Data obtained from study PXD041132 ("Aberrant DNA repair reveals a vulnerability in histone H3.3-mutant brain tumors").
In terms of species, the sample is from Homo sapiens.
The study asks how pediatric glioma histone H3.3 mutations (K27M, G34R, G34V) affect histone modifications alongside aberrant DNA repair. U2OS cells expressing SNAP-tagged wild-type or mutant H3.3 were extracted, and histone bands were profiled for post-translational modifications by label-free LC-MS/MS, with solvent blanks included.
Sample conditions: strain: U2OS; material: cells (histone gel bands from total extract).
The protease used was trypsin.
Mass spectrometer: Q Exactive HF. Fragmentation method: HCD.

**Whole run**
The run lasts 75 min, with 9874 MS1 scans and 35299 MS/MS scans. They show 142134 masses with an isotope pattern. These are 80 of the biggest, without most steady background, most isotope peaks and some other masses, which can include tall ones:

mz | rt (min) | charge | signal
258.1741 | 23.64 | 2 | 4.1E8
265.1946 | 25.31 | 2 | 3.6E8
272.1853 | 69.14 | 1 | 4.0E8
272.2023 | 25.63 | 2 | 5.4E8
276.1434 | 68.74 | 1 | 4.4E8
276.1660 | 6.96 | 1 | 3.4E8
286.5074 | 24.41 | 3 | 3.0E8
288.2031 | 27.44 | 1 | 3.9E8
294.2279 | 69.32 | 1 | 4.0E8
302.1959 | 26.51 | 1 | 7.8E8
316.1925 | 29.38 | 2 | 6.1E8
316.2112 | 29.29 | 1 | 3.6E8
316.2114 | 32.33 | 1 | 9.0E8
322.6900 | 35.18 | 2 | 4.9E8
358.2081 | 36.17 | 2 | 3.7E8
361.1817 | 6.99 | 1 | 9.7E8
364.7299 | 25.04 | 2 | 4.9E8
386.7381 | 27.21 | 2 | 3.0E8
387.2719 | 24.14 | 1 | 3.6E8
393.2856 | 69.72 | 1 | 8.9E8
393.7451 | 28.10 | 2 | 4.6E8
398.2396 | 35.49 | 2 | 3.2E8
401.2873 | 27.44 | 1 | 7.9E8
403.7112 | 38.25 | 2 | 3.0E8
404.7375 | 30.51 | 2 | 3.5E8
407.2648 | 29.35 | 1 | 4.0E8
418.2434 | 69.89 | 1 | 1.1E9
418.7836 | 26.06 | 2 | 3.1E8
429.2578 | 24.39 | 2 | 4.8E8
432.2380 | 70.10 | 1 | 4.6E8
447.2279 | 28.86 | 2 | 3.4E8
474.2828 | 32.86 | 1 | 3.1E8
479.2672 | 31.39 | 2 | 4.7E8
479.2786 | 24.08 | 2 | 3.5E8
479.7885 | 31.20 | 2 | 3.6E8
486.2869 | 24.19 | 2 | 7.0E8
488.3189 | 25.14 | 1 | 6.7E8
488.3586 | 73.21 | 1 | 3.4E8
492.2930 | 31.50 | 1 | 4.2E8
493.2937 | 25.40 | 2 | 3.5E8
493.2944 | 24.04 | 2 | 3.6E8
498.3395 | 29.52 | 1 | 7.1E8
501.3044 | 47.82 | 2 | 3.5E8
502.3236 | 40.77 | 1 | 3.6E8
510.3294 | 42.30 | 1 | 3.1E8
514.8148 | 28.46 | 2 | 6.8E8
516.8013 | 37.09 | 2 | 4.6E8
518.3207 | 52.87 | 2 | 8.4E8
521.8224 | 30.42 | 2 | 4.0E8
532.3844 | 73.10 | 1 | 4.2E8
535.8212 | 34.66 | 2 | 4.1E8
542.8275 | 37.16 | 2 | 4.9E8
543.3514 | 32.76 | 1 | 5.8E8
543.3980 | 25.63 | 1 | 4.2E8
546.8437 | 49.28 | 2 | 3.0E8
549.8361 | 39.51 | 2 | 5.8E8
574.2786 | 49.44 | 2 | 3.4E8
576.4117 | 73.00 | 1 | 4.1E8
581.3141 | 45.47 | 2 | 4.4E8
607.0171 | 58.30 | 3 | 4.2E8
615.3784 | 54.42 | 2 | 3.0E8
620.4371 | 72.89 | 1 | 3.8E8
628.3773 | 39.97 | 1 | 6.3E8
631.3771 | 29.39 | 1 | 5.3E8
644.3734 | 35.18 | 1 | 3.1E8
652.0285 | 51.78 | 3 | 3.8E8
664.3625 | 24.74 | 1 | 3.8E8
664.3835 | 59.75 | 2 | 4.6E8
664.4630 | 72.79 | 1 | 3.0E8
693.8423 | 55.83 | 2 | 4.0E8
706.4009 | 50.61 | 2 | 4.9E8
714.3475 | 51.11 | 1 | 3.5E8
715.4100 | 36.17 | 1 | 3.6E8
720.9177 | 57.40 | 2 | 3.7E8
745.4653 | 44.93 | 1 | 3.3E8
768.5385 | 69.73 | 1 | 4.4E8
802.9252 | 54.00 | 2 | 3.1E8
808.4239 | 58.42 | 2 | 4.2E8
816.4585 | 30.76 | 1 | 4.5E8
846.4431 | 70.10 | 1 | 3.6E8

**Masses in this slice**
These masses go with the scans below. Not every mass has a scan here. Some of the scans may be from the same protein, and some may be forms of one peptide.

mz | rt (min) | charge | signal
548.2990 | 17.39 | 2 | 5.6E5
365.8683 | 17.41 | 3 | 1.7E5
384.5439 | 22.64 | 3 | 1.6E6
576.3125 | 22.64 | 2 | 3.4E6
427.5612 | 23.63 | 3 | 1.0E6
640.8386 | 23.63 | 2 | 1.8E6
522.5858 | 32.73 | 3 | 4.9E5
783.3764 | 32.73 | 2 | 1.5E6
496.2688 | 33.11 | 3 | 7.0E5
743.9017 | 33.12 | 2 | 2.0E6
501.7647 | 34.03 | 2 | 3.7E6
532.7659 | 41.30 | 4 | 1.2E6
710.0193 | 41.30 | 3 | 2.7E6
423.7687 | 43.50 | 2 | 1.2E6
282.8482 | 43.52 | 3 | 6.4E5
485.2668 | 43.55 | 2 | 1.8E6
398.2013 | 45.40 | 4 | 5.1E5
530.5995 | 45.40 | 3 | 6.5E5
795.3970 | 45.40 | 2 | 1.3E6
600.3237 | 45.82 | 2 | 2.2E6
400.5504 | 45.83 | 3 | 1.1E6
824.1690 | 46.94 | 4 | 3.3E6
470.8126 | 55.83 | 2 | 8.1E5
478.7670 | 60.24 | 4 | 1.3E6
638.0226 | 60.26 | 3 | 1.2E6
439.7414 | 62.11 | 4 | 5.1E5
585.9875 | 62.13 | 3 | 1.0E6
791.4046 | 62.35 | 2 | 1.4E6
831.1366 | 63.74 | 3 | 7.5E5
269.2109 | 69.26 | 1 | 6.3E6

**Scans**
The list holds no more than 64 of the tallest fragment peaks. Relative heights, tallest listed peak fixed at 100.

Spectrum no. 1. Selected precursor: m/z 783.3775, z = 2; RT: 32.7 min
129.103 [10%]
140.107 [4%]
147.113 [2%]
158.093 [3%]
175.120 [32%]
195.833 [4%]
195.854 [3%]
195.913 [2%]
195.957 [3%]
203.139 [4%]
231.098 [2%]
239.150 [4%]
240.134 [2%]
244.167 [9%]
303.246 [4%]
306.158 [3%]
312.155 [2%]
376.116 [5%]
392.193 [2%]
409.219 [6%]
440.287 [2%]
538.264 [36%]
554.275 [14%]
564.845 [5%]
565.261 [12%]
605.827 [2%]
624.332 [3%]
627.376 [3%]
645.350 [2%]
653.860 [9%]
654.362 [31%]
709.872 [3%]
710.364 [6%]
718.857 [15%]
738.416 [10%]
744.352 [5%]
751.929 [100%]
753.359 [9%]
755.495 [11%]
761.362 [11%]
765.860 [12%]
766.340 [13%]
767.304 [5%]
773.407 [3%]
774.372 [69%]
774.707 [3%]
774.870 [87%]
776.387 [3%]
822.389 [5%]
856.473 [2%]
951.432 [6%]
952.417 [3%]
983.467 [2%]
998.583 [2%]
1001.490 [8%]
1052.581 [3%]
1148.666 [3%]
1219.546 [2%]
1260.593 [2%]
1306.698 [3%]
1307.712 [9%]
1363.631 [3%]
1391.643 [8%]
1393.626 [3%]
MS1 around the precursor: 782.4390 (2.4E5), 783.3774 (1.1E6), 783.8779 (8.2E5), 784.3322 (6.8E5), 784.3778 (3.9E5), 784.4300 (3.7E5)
Possible identities:
1. ETVEREKEQMMR (prob. 0.99)
Source protein: Ezrin (EZR, P15311)
Matched peaks: y1 175.12, y2 306.16, y4 565.26, y6 822.39, y7 951.43, y8 2+ 554.28, y11 2+ 718.86, b2 231.10, b6 744.35, b8 1001.49, b10 1260.59, b11 1391.64, y1-NH3 158.09, y9-NH3 1219.55, b3-H2O 312.16, b8-H2O 983.47, a11 1363.63, prec-H2O 2+ 774.37, prec-NH3 2+ 774.87

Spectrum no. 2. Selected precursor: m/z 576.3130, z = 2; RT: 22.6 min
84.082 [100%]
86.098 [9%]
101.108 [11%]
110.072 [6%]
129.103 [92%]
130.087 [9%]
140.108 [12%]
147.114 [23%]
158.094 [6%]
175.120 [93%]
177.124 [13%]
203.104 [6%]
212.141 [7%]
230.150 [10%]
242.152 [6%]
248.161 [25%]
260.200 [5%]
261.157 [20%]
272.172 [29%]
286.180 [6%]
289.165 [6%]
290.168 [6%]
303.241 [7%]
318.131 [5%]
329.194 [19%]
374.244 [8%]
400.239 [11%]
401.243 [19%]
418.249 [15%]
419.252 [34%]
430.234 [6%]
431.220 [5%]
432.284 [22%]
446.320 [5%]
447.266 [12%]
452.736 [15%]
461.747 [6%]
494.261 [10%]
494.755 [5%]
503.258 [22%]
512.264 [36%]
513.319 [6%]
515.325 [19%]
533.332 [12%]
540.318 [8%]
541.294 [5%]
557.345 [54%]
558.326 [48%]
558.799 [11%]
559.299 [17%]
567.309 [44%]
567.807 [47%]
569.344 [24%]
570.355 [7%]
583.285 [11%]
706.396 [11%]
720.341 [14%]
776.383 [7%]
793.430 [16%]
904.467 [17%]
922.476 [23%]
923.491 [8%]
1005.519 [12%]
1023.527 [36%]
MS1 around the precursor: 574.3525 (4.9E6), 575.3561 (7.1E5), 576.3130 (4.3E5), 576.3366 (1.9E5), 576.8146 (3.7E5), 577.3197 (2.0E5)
Possible identities:
1. KTESHHK(+56.03)TK (prob. 0.90)
Source protein: Histone H2A type 1-J (H2AC14, Q99878)
Matched peaks: y1 147.11, y2 248.16, y3 432.28, y4 569.34, y5 706.40, y6 793.43, y7 922.48, y7 2+ 461.75, y8 1023.53, y8 2+ 512.26, b2 230.15, b5 583.29, b6 720.34, b7 904.47, b7 2+ 452.74, b8 1005.52, b8 2+ 503.26, y1-H2O 129.10, y1-NH3 130.09, b2-H2O 212.14, b8-H2O 2+ 494.26, b8-NH3 2+ 494.76, a1 101.11, prec-H2O 2+ 567.31, prec-NH3 2+ 567.81, internal TES 318.13, Imm-K-NH3 84.08, Imm-H 110.07

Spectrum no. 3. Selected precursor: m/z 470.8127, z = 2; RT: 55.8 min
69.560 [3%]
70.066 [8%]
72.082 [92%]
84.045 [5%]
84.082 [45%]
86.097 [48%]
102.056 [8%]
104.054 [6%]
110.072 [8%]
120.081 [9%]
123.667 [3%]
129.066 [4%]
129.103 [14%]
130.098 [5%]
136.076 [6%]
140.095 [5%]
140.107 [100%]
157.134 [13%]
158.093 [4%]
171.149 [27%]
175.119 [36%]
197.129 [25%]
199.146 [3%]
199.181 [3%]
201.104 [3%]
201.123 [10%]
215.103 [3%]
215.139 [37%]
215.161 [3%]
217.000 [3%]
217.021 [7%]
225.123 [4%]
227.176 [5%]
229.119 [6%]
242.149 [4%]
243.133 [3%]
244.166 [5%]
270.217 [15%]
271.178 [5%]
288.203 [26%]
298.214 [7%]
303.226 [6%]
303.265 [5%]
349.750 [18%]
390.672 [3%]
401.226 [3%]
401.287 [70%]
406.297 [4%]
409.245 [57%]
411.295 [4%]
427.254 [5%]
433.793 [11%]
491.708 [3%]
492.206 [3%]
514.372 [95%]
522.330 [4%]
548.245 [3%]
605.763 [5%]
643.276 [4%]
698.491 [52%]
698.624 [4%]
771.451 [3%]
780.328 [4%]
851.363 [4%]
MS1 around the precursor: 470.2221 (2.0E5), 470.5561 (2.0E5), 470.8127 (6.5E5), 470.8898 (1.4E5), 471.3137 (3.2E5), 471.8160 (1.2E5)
Possible identities:
1. EIK(+56.03)ILLR (prob. 0.90)
Source protein: Mitogen-activated protein kinase 1 (MAPK1, P28482)
Matched peaks: y1 175.12, y2 288.20, y3 401.29, y4 514.37, y5 698.49, y5 2+ 349.75, b2 243.13, b3 427.25, y1-NH3 158.09, y2-NH3 271.18, b2-H2O 225.12, b3-H2O 409.25, b4-H2O 522.33, a1 102.06, a2 215.14, internal IL-CO 199.18, internal IL 227.18, internal IK(+56.03)-CO 270.22, internal IK(+56.03) 298.21, internal IK(+56.03)I 411.30, Imm-E-H2O 84.05, Imm-L/I 86.10

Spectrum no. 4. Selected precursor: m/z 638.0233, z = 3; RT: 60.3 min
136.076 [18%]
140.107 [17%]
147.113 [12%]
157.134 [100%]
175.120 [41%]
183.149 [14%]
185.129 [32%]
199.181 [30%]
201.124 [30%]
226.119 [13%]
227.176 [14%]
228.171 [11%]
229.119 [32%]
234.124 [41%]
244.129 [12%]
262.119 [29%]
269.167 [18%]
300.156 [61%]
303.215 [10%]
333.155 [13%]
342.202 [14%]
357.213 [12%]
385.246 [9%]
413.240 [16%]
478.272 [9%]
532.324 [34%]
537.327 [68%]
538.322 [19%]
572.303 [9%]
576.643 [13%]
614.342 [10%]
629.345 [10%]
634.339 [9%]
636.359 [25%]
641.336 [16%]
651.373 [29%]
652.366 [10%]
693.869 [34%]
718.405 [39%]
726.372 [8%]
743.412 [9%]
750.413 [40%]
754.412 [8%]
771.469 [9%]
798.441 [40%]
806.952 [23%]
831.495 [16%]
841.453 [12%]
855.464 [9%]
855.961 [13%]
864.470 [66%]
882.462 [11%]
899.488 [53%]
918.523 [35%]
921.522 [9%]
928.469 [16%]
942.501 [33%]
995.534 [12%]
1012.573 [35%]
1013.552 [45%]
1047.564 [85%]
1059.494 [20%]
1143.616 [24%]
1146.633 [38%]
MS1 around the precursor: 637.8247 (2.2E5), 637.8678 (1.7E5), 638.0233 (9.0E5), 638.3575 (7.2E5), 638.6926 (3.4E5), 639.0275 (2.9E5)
Possible identities:
1. ALDLLDKMLTFNPHKR (prob. 0.99)
Source protein: Mitogen-activated protein kinase 1 (MAPK1, P28482)
Matched peaks: y1 175.12, y2 303.22, y4 537.33, y4 2+ 269.17, y5 651.37, y6 798.44, y7 899.49, y8 1012.57, y9 1143.62, y9 2+ 572.30, y10 2+ 636.36, y11 2+ 693.87, y12 2+ 750.41, y13 2+ 806.95, y14 2+ 864.47, y15 3+ 614.34, b2 185.13, b3 300.16, b4 413.24, y5-NH3 634.34, y8-NH3 995.53, y14-H2O 2+ 855.46, y14-NH3 2+ 855.96, a2 157.13, a4 385.25, internal LL-CO 199.18, internal LD-CO 201.12, internal LL 227.18, internal LD 229.12, internal FN-CO 234.12, internal DK 244.13, internal FN 262.12, internal LDL 342.20, internal LDK 357.21

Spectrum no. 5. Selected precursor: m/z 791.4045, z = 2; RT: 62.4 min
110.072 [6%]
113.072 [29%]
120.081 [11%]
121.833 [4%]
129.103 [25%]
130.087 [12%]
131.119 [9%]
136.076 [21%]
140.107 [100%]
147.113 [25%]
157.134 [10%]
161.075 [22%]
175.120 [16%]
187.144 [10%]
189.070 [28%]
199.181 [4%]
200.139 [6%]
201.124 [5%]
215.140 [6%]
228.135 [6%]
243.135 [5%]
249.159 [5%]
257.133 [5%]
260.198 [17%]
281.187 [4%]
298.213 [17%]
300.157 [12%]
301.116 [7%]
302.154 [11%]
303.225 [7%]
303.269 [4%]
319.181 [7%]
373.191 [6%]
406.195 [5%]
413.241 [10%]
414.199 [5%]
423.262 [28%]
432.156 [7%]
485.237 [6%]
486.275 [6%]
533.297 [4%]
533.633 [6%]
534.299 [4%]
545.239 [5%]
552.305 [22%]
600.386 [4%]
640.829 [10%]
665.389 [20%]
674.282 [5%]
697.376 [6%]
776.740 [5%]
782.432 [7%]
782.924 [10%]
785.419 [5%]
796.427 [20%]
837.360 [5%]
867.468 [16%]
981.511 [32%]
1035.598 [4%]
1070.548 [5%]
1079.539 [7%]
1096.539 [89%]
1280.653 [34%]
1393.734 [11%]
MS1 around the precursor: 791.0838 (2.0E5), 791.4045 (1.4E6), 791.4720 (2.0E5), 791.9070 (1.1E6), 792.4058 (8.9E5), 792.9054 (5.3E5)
Possible identities:
1. GMLK(+56.03)DNAMLEYLK (prob. 0.90)
Source protein: Ezrin (EZR, P15311)
Matched peaks: y1 147.11, y2 260.20, y3 423.26, y4 552.31, y5 665.39, y6 796.43, y7 867.47, y8 981.51, y9 1096.54, y10 1280.65, y10 2+ 640.83, y11 1393.73, y11 2+ 697.38, b2 189.07, b3 302.15, b4 486.28, y1-H2O 129.10, y1-NH3 130.09, y4-H2O 534.30, a2 161.08, internal LE-CO 215.14, internal LE 243.14, internal LK(+56.03) 298.21, internal K(+56.03)D 300.16, internal DNA 301.12, internal LK(+56.03)D 413.24, internal K(+56.03)DN 414.20, internal DNAM 432.16, internal K(+56.03)DNA 485.24, Imm-Y 136.08

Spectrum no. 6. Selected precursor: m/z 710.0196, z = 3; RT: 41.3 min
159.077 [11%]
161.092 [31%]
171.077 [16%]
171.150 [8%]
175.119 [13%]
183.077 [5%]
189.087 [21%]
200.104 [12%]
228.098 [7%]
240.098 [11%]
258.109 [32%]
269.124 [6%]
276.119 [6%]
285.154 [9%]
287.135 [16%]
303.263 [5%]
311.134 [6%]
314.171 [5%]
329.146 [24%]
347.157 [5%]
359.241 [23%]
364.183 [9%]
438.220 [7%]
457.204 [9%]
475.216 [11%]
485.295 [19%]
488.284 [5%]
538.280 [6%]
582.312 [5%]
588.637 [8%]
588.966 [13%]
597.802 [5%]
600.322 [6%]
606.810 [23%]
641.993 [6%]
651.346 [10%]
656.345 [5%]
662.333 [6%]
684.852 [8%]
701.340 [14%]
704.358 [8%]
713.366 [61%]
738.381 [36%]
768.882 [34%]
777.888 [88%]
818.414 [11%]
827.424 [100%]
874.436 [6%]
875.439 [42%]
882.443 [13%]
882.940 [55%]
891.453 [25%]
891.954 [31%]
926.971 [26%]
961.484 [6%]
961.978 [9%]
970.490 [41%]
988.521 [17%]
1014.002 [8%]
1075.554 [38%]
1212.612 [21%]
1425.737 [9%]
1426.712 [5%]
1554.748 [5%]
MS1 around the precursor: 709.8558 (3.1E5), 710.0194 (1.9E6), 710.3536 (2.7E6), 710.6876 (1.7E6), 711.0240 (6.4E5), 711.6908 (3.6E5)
Possible identities:
1. TSSAQVEGGVHSLHSYEK(+56.03)R (prob. 0.90)
Source protein: Inosine-5'-monophosphate dehydrogenase 2 (IMPDH2, P12268)
Matched peaks: y1 175.12, y2 359.24, y3 488.28, y4 651.35, y5 738.38, y6 875.44, y6 2+ 438.22, y7 988.52, y8 1075.55, y8 2+ 538.28, y9 1212.61, y9 2+ 606.81, y10 2+ 656.35, y11 2+ 684.85, y12 1425.74, y12 2+ 713.37, y13 2+ 777.89, y14 2+ 827.42, y15 2+ 891.45, y16 2+ 926.97, y17 2+ 970.49, y18 2+ 1014.00, b2 189.09, b3 276.12, b4 347.16, b5 475.22, y9-H2O 2+ 597.80, y12-H2O 2+ 704.36, y13-H2O 2+ 768.88, y14-H2O 2+ 818.41, y15-H2O 2+ 882.44, y15-NH3 2+ 882.94, y17-H2O 2+ 961.48, y17-NH3 2+ 961.98, b2-H2O 171.08, b3-H2O 258.11, b4-H2O 329.15, b5-H2O 457.20, a2 161.09, internal SA 159.08, internal AQ 200.10, internal SAQ-H2O 269.12, internal SAQ 287.14, internal EK(+56.03) 314.17, y15 2+ isotope 891.95

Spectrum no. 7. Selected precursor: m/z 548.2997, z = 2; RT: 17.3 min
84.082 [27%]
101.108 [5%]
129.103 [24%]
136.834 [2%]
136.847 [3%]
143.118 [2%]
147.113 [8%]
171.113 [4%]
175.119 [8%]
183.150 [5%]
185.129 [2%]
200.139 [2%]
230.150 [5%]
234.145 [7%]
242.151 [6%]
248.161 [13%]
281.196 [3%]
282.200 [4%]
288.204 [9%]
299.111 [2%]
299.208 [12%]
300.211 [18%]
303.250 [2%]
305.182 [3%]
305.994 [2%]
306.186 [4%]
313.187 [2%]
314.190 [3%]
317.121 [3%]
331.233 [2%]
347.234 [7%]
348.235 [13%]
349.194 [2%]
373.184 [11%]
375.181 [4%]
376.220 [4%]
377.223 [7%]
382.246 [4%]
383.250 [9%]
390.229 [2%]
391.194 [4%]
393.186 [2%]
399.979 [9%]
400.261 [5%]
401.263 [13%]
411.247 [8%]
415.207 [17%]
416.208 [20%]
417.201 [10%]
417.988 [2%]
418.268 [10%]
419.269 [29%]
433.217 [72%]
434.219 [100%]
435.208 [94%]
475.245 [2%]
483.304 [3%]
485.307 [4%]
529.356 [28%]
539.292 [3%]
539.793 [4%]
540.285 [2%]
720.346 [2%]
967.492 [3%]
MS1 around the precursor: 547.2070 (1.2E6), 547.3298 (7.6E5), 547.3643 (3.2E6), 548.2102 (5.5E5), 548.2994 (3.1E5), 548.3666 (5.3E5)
Compared with scan 2, this peptide measures about 56.03 Da lighter. Shared peaks include scan 2's b2, b6, y1 and y2. Moved by the same mass, divided by the ion's charge: scan 2's b8 2+ to 475.25, y8 to 967.49.
Possible identities:
1. KTESHHKTK (prob. 0.90)
Source protein: Histone H2A type 1-J (H2AC14, Q99878)
Matched peaks: y1 147.11, y2 248.16, y8 967.49, b2 230.15, b6 720.35, b8 2+ 475.25, y1-H2O 129.10, b7-NH3 2+ 416.21, a1 101.11, prec-H2O 2+ 539.29, prec-NH3 2+ 539.79, Imm-K-NH3 84.08

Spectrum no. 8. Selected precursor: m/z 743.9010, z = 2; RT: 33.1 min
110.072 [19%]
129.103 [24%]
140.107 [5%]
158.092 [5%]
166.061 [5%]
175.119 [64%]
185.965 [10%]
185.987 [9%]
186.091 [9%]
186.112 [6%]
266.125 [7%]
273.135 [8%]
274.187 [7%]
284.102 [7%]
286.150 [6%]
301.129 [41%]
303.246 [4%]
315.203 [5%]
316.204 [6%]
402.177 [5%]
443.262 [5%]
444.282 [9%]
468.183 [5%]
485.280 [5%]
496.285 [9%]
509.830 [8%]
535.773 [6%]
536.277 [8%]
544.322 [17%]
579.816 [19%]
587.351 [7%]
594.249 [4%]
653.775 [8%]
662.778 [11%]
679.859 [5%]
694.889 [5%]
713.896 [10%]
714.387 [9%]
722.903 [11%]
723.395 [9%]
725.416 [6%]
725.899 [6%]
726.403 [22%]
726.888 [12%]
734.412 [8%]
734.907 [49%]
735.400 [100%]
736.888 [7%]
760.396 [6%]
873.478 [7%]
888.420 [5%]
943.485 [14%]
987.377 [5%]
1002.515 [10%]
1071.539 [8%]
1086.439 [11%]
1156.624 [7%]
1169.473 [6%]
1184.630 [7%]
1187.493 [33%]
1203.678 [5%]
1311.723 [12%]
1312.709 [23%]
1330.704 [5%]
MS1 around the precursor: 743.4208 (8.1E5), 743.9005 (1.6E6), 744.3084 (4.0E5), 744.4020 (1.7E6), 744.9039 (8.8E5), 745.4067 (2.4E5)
Possible identities:
1. KAERELSEQIQR (prob. 0.99)
Source protein: Ezrin (EZR, P15311)
Matched peaks: y1 175.12, y4 544.32, y6 760.40, y7 873.48, y8 1002.52, y9 2+ 579.82, y11 2+ 679.86, b4 485.28, b8 943.49, b9 1071.54, b9 2+ 536.28, b10 1184.63, y1-NH3 158.09, y2-NH3 286.15

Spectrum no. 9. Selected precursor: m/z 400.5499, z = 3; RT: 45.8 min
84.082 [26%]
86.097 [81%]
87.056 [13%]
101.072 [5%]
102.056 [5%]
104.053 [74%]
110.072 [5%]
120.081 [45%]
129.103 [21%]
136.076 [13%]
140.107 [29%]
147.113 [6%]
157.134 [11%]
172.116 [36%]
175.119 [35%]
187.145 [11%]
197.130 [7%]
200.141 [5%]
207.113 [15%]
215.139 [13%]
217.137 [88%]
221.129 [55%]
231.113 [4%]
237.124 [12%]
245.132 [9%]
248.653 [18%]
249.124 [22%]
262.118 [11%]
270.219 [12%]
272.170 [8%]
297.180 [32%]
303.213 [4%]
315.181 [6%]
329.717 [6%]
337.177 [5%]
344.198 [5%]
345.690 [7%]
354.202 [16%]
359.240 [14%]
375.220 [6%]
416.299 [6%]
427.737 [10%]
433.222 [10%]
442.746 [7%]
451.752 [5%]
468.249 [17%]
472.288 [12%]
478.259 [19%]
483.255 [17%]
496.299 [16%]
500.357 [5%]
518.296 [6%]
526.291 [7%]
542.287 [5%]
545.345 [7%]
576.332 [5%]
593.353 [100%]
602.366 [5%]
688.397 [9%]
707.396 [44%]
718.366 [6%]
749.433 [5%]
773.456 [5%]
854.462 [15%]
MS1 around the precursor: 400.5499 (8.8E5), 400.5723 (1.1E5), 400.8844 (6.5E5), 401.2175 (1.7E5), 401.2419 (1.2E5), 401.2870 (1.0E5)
Possible identities:
1. MLTFNPHK(+56.03)R (prob. 0.90)
Source protein: Mitogen-activated protein kinase 1 (MAPK1, P28482) (or a close relative)
Matched peaks: y1 175.12, y2 359.24, y3 496.30, y3 2+ 248.65, y4 593.35, y4 2+ 297.18, y5 707.40, y5 2+ 354.20, y6 854.46, y6 2+ 427.74, y7 2+ 478.26, b2 245.13, y4-NH3 576.33, y5-NH3 2+ 345.69, y8-NH3 2+ 526.29, a2 217.14, internal LT-CO 187.15, internal LT-H2O 197.13, internal LT 215.14, internal TF-CO 221.13, internal TF-H2O 231.11, internal TF 249.12, internal FN 262.12, Imm-L/I 86.10, Imm-N 87.06, Imm-M 104.05, Imm-H 110.07, Imm-F 120.08

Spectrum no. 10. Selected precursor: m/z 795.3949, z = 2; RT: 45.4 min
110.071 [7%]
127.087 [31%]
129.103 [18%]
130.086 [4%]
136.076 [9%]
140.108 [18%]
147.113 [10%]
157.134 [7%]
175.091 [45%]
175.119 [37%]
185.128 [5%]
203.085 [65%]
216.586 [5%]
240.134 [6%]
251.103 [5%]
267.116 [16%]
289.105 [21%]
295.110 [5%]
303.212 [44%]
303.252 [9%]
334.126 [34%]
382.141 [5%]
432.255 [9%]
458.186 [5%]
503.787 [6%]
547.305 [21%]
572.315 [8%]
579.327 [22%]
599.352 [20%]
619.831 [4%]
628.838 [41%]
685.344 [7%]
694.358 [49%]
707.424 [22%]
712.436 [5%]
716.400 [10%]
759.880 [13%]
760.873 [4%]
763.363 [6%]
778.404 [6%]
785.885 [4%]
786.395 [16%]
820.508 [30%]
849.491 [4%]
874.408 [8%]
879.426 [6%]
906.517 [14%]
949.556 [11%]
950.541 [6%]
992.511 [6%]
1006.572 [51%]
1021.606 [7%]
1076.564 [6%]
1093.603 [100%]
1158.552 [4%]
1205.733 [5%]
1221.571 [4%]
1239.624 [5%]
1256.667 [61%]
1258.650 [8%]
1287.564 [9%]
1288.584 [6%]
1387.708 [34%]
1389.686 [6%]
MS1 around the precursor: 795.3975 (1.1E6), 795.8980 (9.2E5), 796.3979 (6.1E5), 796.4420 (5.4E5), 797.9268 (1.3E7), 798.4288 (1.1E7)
Possible identities:
1. AMMYSGELKFEKR (prob. 0.99)
Source protein: Inosine-5'-monophosphate dehydrogenase 2 (IMPDH2, P12268)
Matched peaks: y1 175.12, y2 303.21, y3 432.26, y4 579.33, y5 707.42, y6 820.51, y7 949.56, y8 1006.57, y8 2+ 503.79, y9 1093.60, y9 2+ 547.31, y10 1256.67, y10 2+ 628.84, y11 1387.71, y11 2+ 694.36, y12 2+ 759.88, b2 203.09, b3 334.13, y10-H2O 2+ 619.83, a2 175.09, prec-H2O 2+ 786.40, internal YS 251.10, internal MY-CO 267.12, internal MY 295.11, internal MYS 382.14, Imm-Y 136.08

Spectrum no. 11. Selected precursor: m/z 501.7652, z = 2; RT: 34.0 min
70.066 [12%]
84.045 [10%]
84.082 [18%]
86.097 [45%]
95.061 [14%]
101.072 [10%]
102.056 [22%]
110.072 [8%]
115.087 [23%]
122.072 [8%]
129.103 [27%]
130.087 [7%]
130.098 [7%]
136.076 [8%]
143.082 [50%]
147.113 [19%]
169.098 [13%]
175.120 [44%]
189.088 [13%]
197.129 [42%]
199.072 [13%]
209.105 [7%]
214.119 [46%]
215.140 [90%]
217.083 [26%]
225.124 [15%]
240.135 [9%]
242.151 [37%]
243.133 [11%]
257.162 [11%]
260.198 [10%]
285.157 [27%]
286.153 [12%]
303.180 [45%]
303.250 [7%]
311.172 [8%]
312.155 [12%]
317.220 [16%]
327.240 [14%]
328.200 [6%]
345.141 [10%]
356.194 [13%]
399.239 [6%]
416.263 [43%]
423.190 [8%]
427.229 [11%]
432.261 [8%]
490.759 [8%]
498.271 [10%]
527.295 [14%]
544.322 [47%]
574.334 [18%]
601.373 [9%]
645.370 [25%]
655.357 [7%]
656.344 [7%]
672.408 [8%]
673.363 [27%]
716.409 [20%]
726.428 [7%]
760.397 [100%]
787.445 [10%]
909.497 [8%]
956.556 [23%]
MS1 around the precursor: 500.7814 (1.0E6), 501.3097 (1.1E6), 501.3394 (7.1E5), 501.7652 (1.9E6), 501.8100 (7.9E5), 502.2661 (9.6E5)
Compared with scan 8, this peptide measures about 484.27 Da lighter. The peaks in common include scan 8's y1, y4 and y6.
Possible identities:
1. ELSEQIQR (prob. 0.99)
Source protein: Ezrin (EZR, P15311)
Matched peaks: y1 175.12, y2 303.18, y3 416.26, y4 544.32, y5 673.36, y6 760.40, b2 243.13, y2-NH3 286.15, y3-NH3 399.24, y4-NH3 527.30, y5-H2O 655.36, y5-NH3 656.34, b2-H2O 225.12, b3-H2O 312.16, a1 102.06, a2 215.14, internal SE-CO 189.09, internal SE-H2O 199.07, internal SE 217.08, internal QI 242.15, internal SEQ 345.14, Imm-E-H2O 84.05, Imm-L/I 86.10, Imm-Q 101.07

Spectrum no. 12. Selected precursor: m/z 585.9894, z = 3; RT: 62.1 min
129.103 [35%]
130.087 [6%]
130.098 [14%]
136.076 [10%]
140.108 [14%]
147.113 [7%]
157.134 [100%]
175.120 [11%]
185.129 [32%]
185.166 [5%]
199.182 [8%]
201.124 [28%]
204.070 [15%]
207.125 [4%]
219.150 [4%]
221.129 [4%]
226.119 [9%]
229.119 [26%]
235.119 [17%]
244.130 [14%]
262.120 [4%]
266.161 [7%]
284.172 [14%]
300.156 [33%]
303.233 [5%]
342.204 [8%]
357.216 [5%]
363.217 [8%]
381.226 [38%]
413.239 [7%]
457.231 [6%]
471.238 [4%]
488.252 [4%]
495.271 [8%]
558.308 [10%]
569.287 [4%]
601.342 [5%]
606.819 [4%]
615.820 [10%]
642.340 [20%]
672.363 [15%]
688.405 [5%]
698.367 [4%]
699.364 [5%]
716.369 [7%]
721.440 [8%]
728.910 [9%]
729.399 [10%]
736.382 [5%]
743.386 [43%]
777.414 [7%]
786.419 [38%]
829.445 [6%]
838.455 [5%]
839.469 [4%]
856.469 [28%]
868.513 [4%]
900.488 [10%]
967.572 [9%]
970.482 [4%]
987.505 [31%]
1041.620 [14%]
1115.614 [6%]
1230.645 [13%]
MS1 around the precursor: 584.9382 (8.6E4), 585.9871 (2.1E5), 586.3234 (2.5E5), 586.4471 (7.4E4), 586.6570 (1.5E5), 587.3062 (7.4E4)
Compared with scan 4, this peptide measures about 156.10 Da lighter. Recurring here: scan 4's b2, b3 and b4. Shifted by that mass: that scan's y2 to 147.11 (y1 here), y4 to 381.23 (y3 here), y5 to 495.27 (y4 here), y6 to 642.34 (y5 here), y7 to 743.39 (y6 here).
Possible identities:
1. ALDLLDKMLTFNPHK (prob. 0.99)
Source protein: Mitogen-activated protein kinase 1 (MAPK1, P28482)
Matched peaks: y1 147.11, y2 284.17, y3 381.23, y4 495.27, y5 642.34, y6 743.39, y7 856.47, y8 987.51, y9 1115.61, y9 2+ 558.31, y10 1230.65, y10 2+ 615.82, y11 2+ 672.36, y12 2+ 728.91, y13 2+ 786.42, b2 185.13, b3 300.16, b4 413.24, b8 900.49, y1-H2O 129.10, y1-NH3 130.09, y2-H2O 266.16, y3-H2O 363.22, y7-H2O 838.46, y8-NH3 970.48, y10-H2O 2+ 606.82, y13-H2O 2+ 777.41, a2 157.13, internal LD-CO 201.12, internal PH-CO 207.13, internal LD 229.12, internal PH 235.12, internal DK 244.13, internal FN 262.12, internal LDL 342.20, internal LDK 357.22, internal DLLD 457.23, internal LDKM 488.25

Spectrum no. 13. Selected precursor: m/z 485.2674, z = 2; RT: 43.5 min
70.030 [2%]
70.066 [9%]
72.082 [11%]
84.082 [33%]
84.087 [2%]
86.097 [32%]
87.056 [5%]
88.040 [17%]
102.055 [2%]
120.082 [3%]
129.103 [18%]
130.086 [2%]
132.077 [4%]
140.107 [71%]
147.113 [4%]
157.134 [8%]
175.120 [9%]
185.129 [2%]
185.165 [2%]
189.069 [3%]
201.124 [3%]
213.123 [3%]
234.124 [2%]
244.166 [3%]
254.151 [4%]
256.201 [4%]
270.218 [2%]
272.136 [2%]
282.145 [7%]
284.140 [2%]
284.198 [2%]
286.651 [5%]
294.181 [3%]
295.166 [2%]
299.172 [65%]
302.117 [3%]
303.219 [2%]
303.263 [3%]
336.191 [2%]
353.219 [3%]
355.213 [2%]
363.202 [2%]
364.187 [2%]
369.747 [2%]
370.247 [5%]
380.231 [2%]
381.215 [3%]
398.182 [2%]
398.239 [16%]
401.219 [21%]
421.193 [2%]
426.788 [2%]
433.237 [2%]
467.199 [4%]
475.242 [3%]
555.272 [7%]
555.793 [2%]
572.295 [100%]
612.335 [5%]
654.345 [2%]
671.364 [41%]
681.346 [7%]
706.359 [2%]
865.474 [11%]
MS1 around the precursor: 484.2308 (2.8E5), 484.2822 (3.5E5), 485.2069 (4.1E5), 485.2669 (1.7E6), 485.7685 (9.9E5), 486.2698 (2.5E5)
Possible identities:
1. NK(+56.03)VPWNR (prob. 0.90)
Source protein: Mitogen-activated protein kinase 1 (MAPK1, P28482)
Matched peaks: y1 175.12, y3 475.24, y4 572.30, y4 2+ 286.65, y5 671.36, b2 299.17, b3 398.24, y2-NH3 272.14, y4-NH3 555.27, b2-NH3 282.15, b3-H2O 380.23, b3-NH3 381.22, a1 87.06, a3 370.25, internal K(+56.03)V-CO 256.20, internal PW 284.14, internal K(+56.03)V 284.20, internal PWN 398.18, Imm-P 70.07, Imm-V 72.08

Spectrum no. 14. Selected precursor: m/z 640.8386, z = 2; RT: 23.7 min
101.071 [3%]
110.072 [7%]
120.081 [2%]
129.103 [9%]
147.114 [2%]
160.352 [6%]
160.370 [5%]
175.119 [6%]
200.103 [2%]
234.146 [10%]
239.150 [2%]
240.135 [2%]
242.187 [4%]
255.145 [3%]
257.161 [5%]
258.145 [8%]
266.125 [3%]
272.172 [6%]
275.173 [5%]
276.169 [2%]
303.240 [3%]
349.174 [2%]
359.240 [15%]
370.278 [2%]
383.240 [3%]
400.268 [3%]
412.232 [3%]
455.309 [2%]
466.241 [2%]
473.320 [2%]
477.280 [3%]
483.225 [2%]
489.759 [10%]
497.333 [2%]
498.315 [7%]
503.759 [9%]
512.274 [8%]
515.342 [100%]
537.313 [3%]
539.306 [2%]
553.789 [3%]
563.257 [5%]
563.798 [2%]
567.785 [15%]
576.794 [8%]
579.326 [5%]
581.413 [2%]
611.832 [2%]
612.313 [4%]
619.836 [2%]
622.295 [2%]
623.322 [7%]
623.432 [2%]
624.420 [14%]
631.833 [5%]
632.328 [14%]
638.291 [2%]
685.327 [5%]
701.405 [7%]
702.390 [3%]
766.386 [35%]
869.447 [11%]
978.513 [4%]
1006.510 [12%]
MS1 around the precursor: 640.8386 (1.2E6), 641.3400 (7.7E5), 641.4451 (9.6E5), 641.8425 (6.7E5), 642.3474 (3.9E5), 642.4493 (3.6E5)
Possible identities:
1. AQAREEK(+56.03)HQK (prob. 0.90)
Source protein: Ezrin (EZR, P15311) (or a close relative)
Matched peaks: y1 147.11, y2 275.17, y3 412.23, b2 200.10, b6 685.33, b7 869.45, b8 1006.51, b8 2+ 503.76, b9 2+ 567.79, y1-H2O 129.10, y2-H2O 257.16, y2-NH3 258.15, y4-NH3 579.33, a8 978.51, prec-H2O 2+ 631.83, prec-NH3 2+ 632.33, Imm-Q 101.07, Imm-H 110.07

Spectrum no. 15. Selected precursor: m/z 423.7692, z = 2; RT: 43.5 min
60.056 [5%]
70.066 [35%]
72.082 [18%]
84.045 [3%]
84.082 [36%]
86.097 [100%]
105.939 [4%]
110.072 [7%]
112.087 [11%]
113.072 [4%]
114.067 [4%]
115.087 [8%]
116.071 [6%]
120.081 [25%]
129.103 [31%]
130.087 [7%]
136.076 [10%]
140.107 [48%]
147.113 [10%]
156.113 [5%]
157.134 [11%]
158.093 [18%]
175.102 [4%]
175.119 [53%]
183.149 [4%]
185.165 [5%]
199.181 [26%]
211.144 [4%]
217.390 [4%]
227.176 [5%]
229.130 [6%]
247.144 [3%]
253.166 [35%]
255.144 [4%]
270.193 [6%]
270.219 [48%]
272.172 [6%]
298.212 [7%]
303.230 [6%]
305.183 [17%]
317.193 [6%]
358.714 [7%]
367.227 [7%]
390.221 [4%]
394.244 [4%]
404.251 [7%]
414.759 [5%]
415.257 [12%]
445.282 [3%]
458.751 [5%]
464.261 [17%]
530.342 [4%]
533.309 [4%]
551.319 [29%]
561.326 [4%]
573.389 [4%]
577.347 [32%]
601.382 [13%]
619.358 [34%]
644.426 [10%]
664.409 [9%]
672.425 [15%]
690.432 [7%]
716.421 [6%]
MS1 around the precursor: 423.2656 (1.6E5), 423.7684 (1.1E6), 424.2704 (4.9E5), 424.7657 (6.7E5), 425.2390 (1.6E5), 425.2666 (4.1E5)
Possible identities:
1. LRIFAAR (prob. 0.99)
Source protein: DNA dC->dU-editing enzyme APOBEC-3B (APOBEC3B, Q9UH17) (or a close relative)
Matched peaks: y1 175.12, y3 317.19, y4 464.26, y5 577.35, y6 2+ 367.23, b2 270.19, b4 530.34, b5 601.38, b6 672.43, y1-NH3 158.09, y2-NH3 229.13, y6-NH3 716.42, y6-NH3 2+ 358.71, b2-NH3 253.17, a5 573.39, a6 644.43, prec-H2O 2+ 414.76, prec-NH3 2+ 415.26, Imm-L/I 86.10, Imm-R-NH3 112.09, Imm-F 120.08

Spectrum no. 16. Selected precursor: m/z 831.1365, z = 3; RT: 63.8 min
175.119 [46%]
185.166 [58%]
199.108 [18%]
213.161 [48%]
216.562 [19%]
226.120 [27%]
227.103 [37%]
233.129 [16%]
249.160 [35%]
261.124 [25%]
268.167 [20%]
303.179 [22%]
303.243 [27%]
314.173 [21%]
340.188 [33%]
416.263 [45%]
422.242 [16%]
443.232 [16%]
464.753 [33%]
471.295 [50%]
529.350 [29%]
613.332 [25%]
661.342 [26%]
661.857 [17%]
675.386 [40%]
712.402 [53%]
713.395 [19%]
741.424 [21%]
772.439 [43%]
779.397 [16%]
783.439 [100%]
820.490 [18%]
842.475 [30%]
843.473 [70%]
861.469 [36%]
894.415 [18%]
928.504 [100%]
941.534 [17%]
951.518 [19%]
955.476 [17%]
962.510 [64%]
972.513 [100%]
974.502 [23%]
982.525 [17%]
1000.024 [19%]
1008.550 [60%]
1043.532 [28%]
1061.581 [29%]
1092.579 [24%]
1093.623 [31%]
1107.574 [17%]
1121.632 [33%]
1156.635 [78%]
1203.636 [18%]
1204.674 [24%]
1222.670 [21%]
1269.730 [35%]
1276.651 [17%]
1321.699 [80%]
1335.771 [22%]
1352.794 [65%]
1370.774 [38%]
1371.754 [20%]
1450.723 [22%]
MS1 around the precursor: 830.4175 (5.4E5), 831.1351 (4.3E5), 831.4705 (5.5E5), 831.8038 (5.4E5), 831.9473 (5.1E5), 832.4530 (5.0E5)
Possible identities:
1. REDLVVAPAGITLK(+56.03)EANEILQR (prob. 0.90)
Source protein: Inosine-5'-monophosphate dehydrogenase 2 (IMPDH2, P12268)
Matched peaks: y1 175.12, y2 303.18, y3 416.26, y4 529.35, y6 772.44, y7 843.47, y7 2+ 422.24, y8 972.51, y9 1156.64, y10 1269.73, y11 1370.77, b5 613.33, b6 712.40, b7 783.44, b10 1008.55, b11 1121.63, b12 1222.67, b13 1335.77, b12-H2O 1204.67, internal LV-CO 185.17, internal LV 213.16, internal PAG 226.12, internal VAP 268.17, internal K(+56.03)E 314.17

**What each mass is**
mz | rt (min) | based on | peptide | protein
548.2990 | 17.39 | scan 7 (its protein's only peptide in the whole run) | KTESHHKTK | H2AC14 (rests on one peptide)
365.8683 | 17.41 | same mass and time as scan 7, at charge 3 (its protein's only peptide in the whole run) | KTESHHKTK | H2AC14 (rests on one peptide)
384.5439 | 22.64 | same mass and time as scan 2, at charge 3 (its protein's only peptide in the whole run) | KTESHHK(+56.03)TK | H2AC14 (rests on one peptide)
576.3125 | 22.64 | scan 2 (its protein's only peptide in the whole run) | KTESHHK(+56.03)TK | H2AC14 (rests on one peptide)
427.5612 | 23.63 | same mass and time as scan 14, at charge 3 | AQAREEK(+56.03)HQK | EZR (or a close relative)
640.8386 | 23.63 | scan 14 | AQAREEK(+56.03)HQK | EZR (or a close relative)
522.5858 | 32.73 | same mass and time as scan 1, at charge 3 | ETVEREKEQMMR | EZR
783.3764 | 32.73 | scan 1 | ETVEREKEQMMR | EZR
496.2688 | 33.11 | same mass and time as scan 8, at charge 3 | KAERELSEQIQR | EZR
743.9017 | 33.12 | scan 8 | KAERELSEQIQR | EZR
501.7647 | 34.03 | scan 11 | ELSEQIQR | EZR
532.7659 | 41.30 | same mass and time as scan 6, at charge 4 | TSSAQVEGGVHSLHSYEK(+56.03)R | IMPDH2
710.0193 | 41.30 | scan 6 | TSSAQVEGGVHSLHSYEK(+56.03)R | IMPDH2
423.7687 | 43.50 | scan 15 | LRIFAAR | APOBEC3B (or a close relative)
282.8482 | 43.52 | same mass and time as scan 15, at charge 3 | LRIFAAR | APOBEC3B (or a close relative)
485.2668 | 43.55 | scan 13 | NK(+56.03)VPWNR | MAPK1
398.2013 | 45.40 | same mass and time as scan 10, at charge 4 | AMMYSGELKFEKR | IMPDH2
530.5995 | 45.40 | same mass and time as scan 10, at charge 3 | AMMYSGELKFEKR | IMPDH2
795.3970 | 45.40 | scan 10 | AMMYSGELKFEKR | IMPDH2
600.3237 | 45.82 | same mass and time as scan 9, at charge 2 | MLTFNPHK(+56.03)R | MAPK1 (or a close relative)
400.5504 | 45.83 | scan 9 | MLTFNPHK(+56.03)R | MAPK1 (or a close relative)
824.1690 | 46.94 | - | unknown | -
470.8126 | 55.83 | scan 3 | EIK(+56.03)ILLR | MAPK1
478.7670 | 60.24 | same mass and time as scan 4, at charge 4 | ALDLLDKMLTFNPHKR | MAPK1
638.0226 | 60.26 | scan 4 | ALDLLDKMLTFNPHKR | MAPK1
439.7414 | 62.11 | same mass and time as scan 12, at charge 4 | ALDLLDKMLTFNPHK | MAPK1
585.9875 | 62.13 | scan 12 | ALDLLDKMLTFNPHK | MAPK1
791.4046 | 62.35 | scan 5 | GMLK(+56.03)DNAMLEYLK | EZR
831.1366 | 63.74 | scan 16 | REDLVVAPAGITLK(+56.03)EANEILQR | IMPDH2
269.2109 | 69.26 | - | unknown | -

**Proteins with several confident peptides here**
- Scans 1, 5, 8, 11 and 14: 5 peptides of Ezrin (EZR, P15311). These scans cover residues 181-193, 307-316, 331-342 and 360-371 of its 586 residues. 1 of the peptides could also come from a close relative.
- Scans 3, 4, 9, 12 and 13: 5 peptides of Mitogen-activated protein kinase 1 (MAPK1, P28482). These scans cover residues 71-77, 271-277 and 286-301 of its 360 residues. 1 of the peptides could also come from a close relative.
- Scans 6, 10 and 16: 3 peptides of Inosine-5'-monophosphate dehydrogenase 2 (IMPDH2, P12268). These scans cover residues 182-203 and 481-512 of its 514 residues.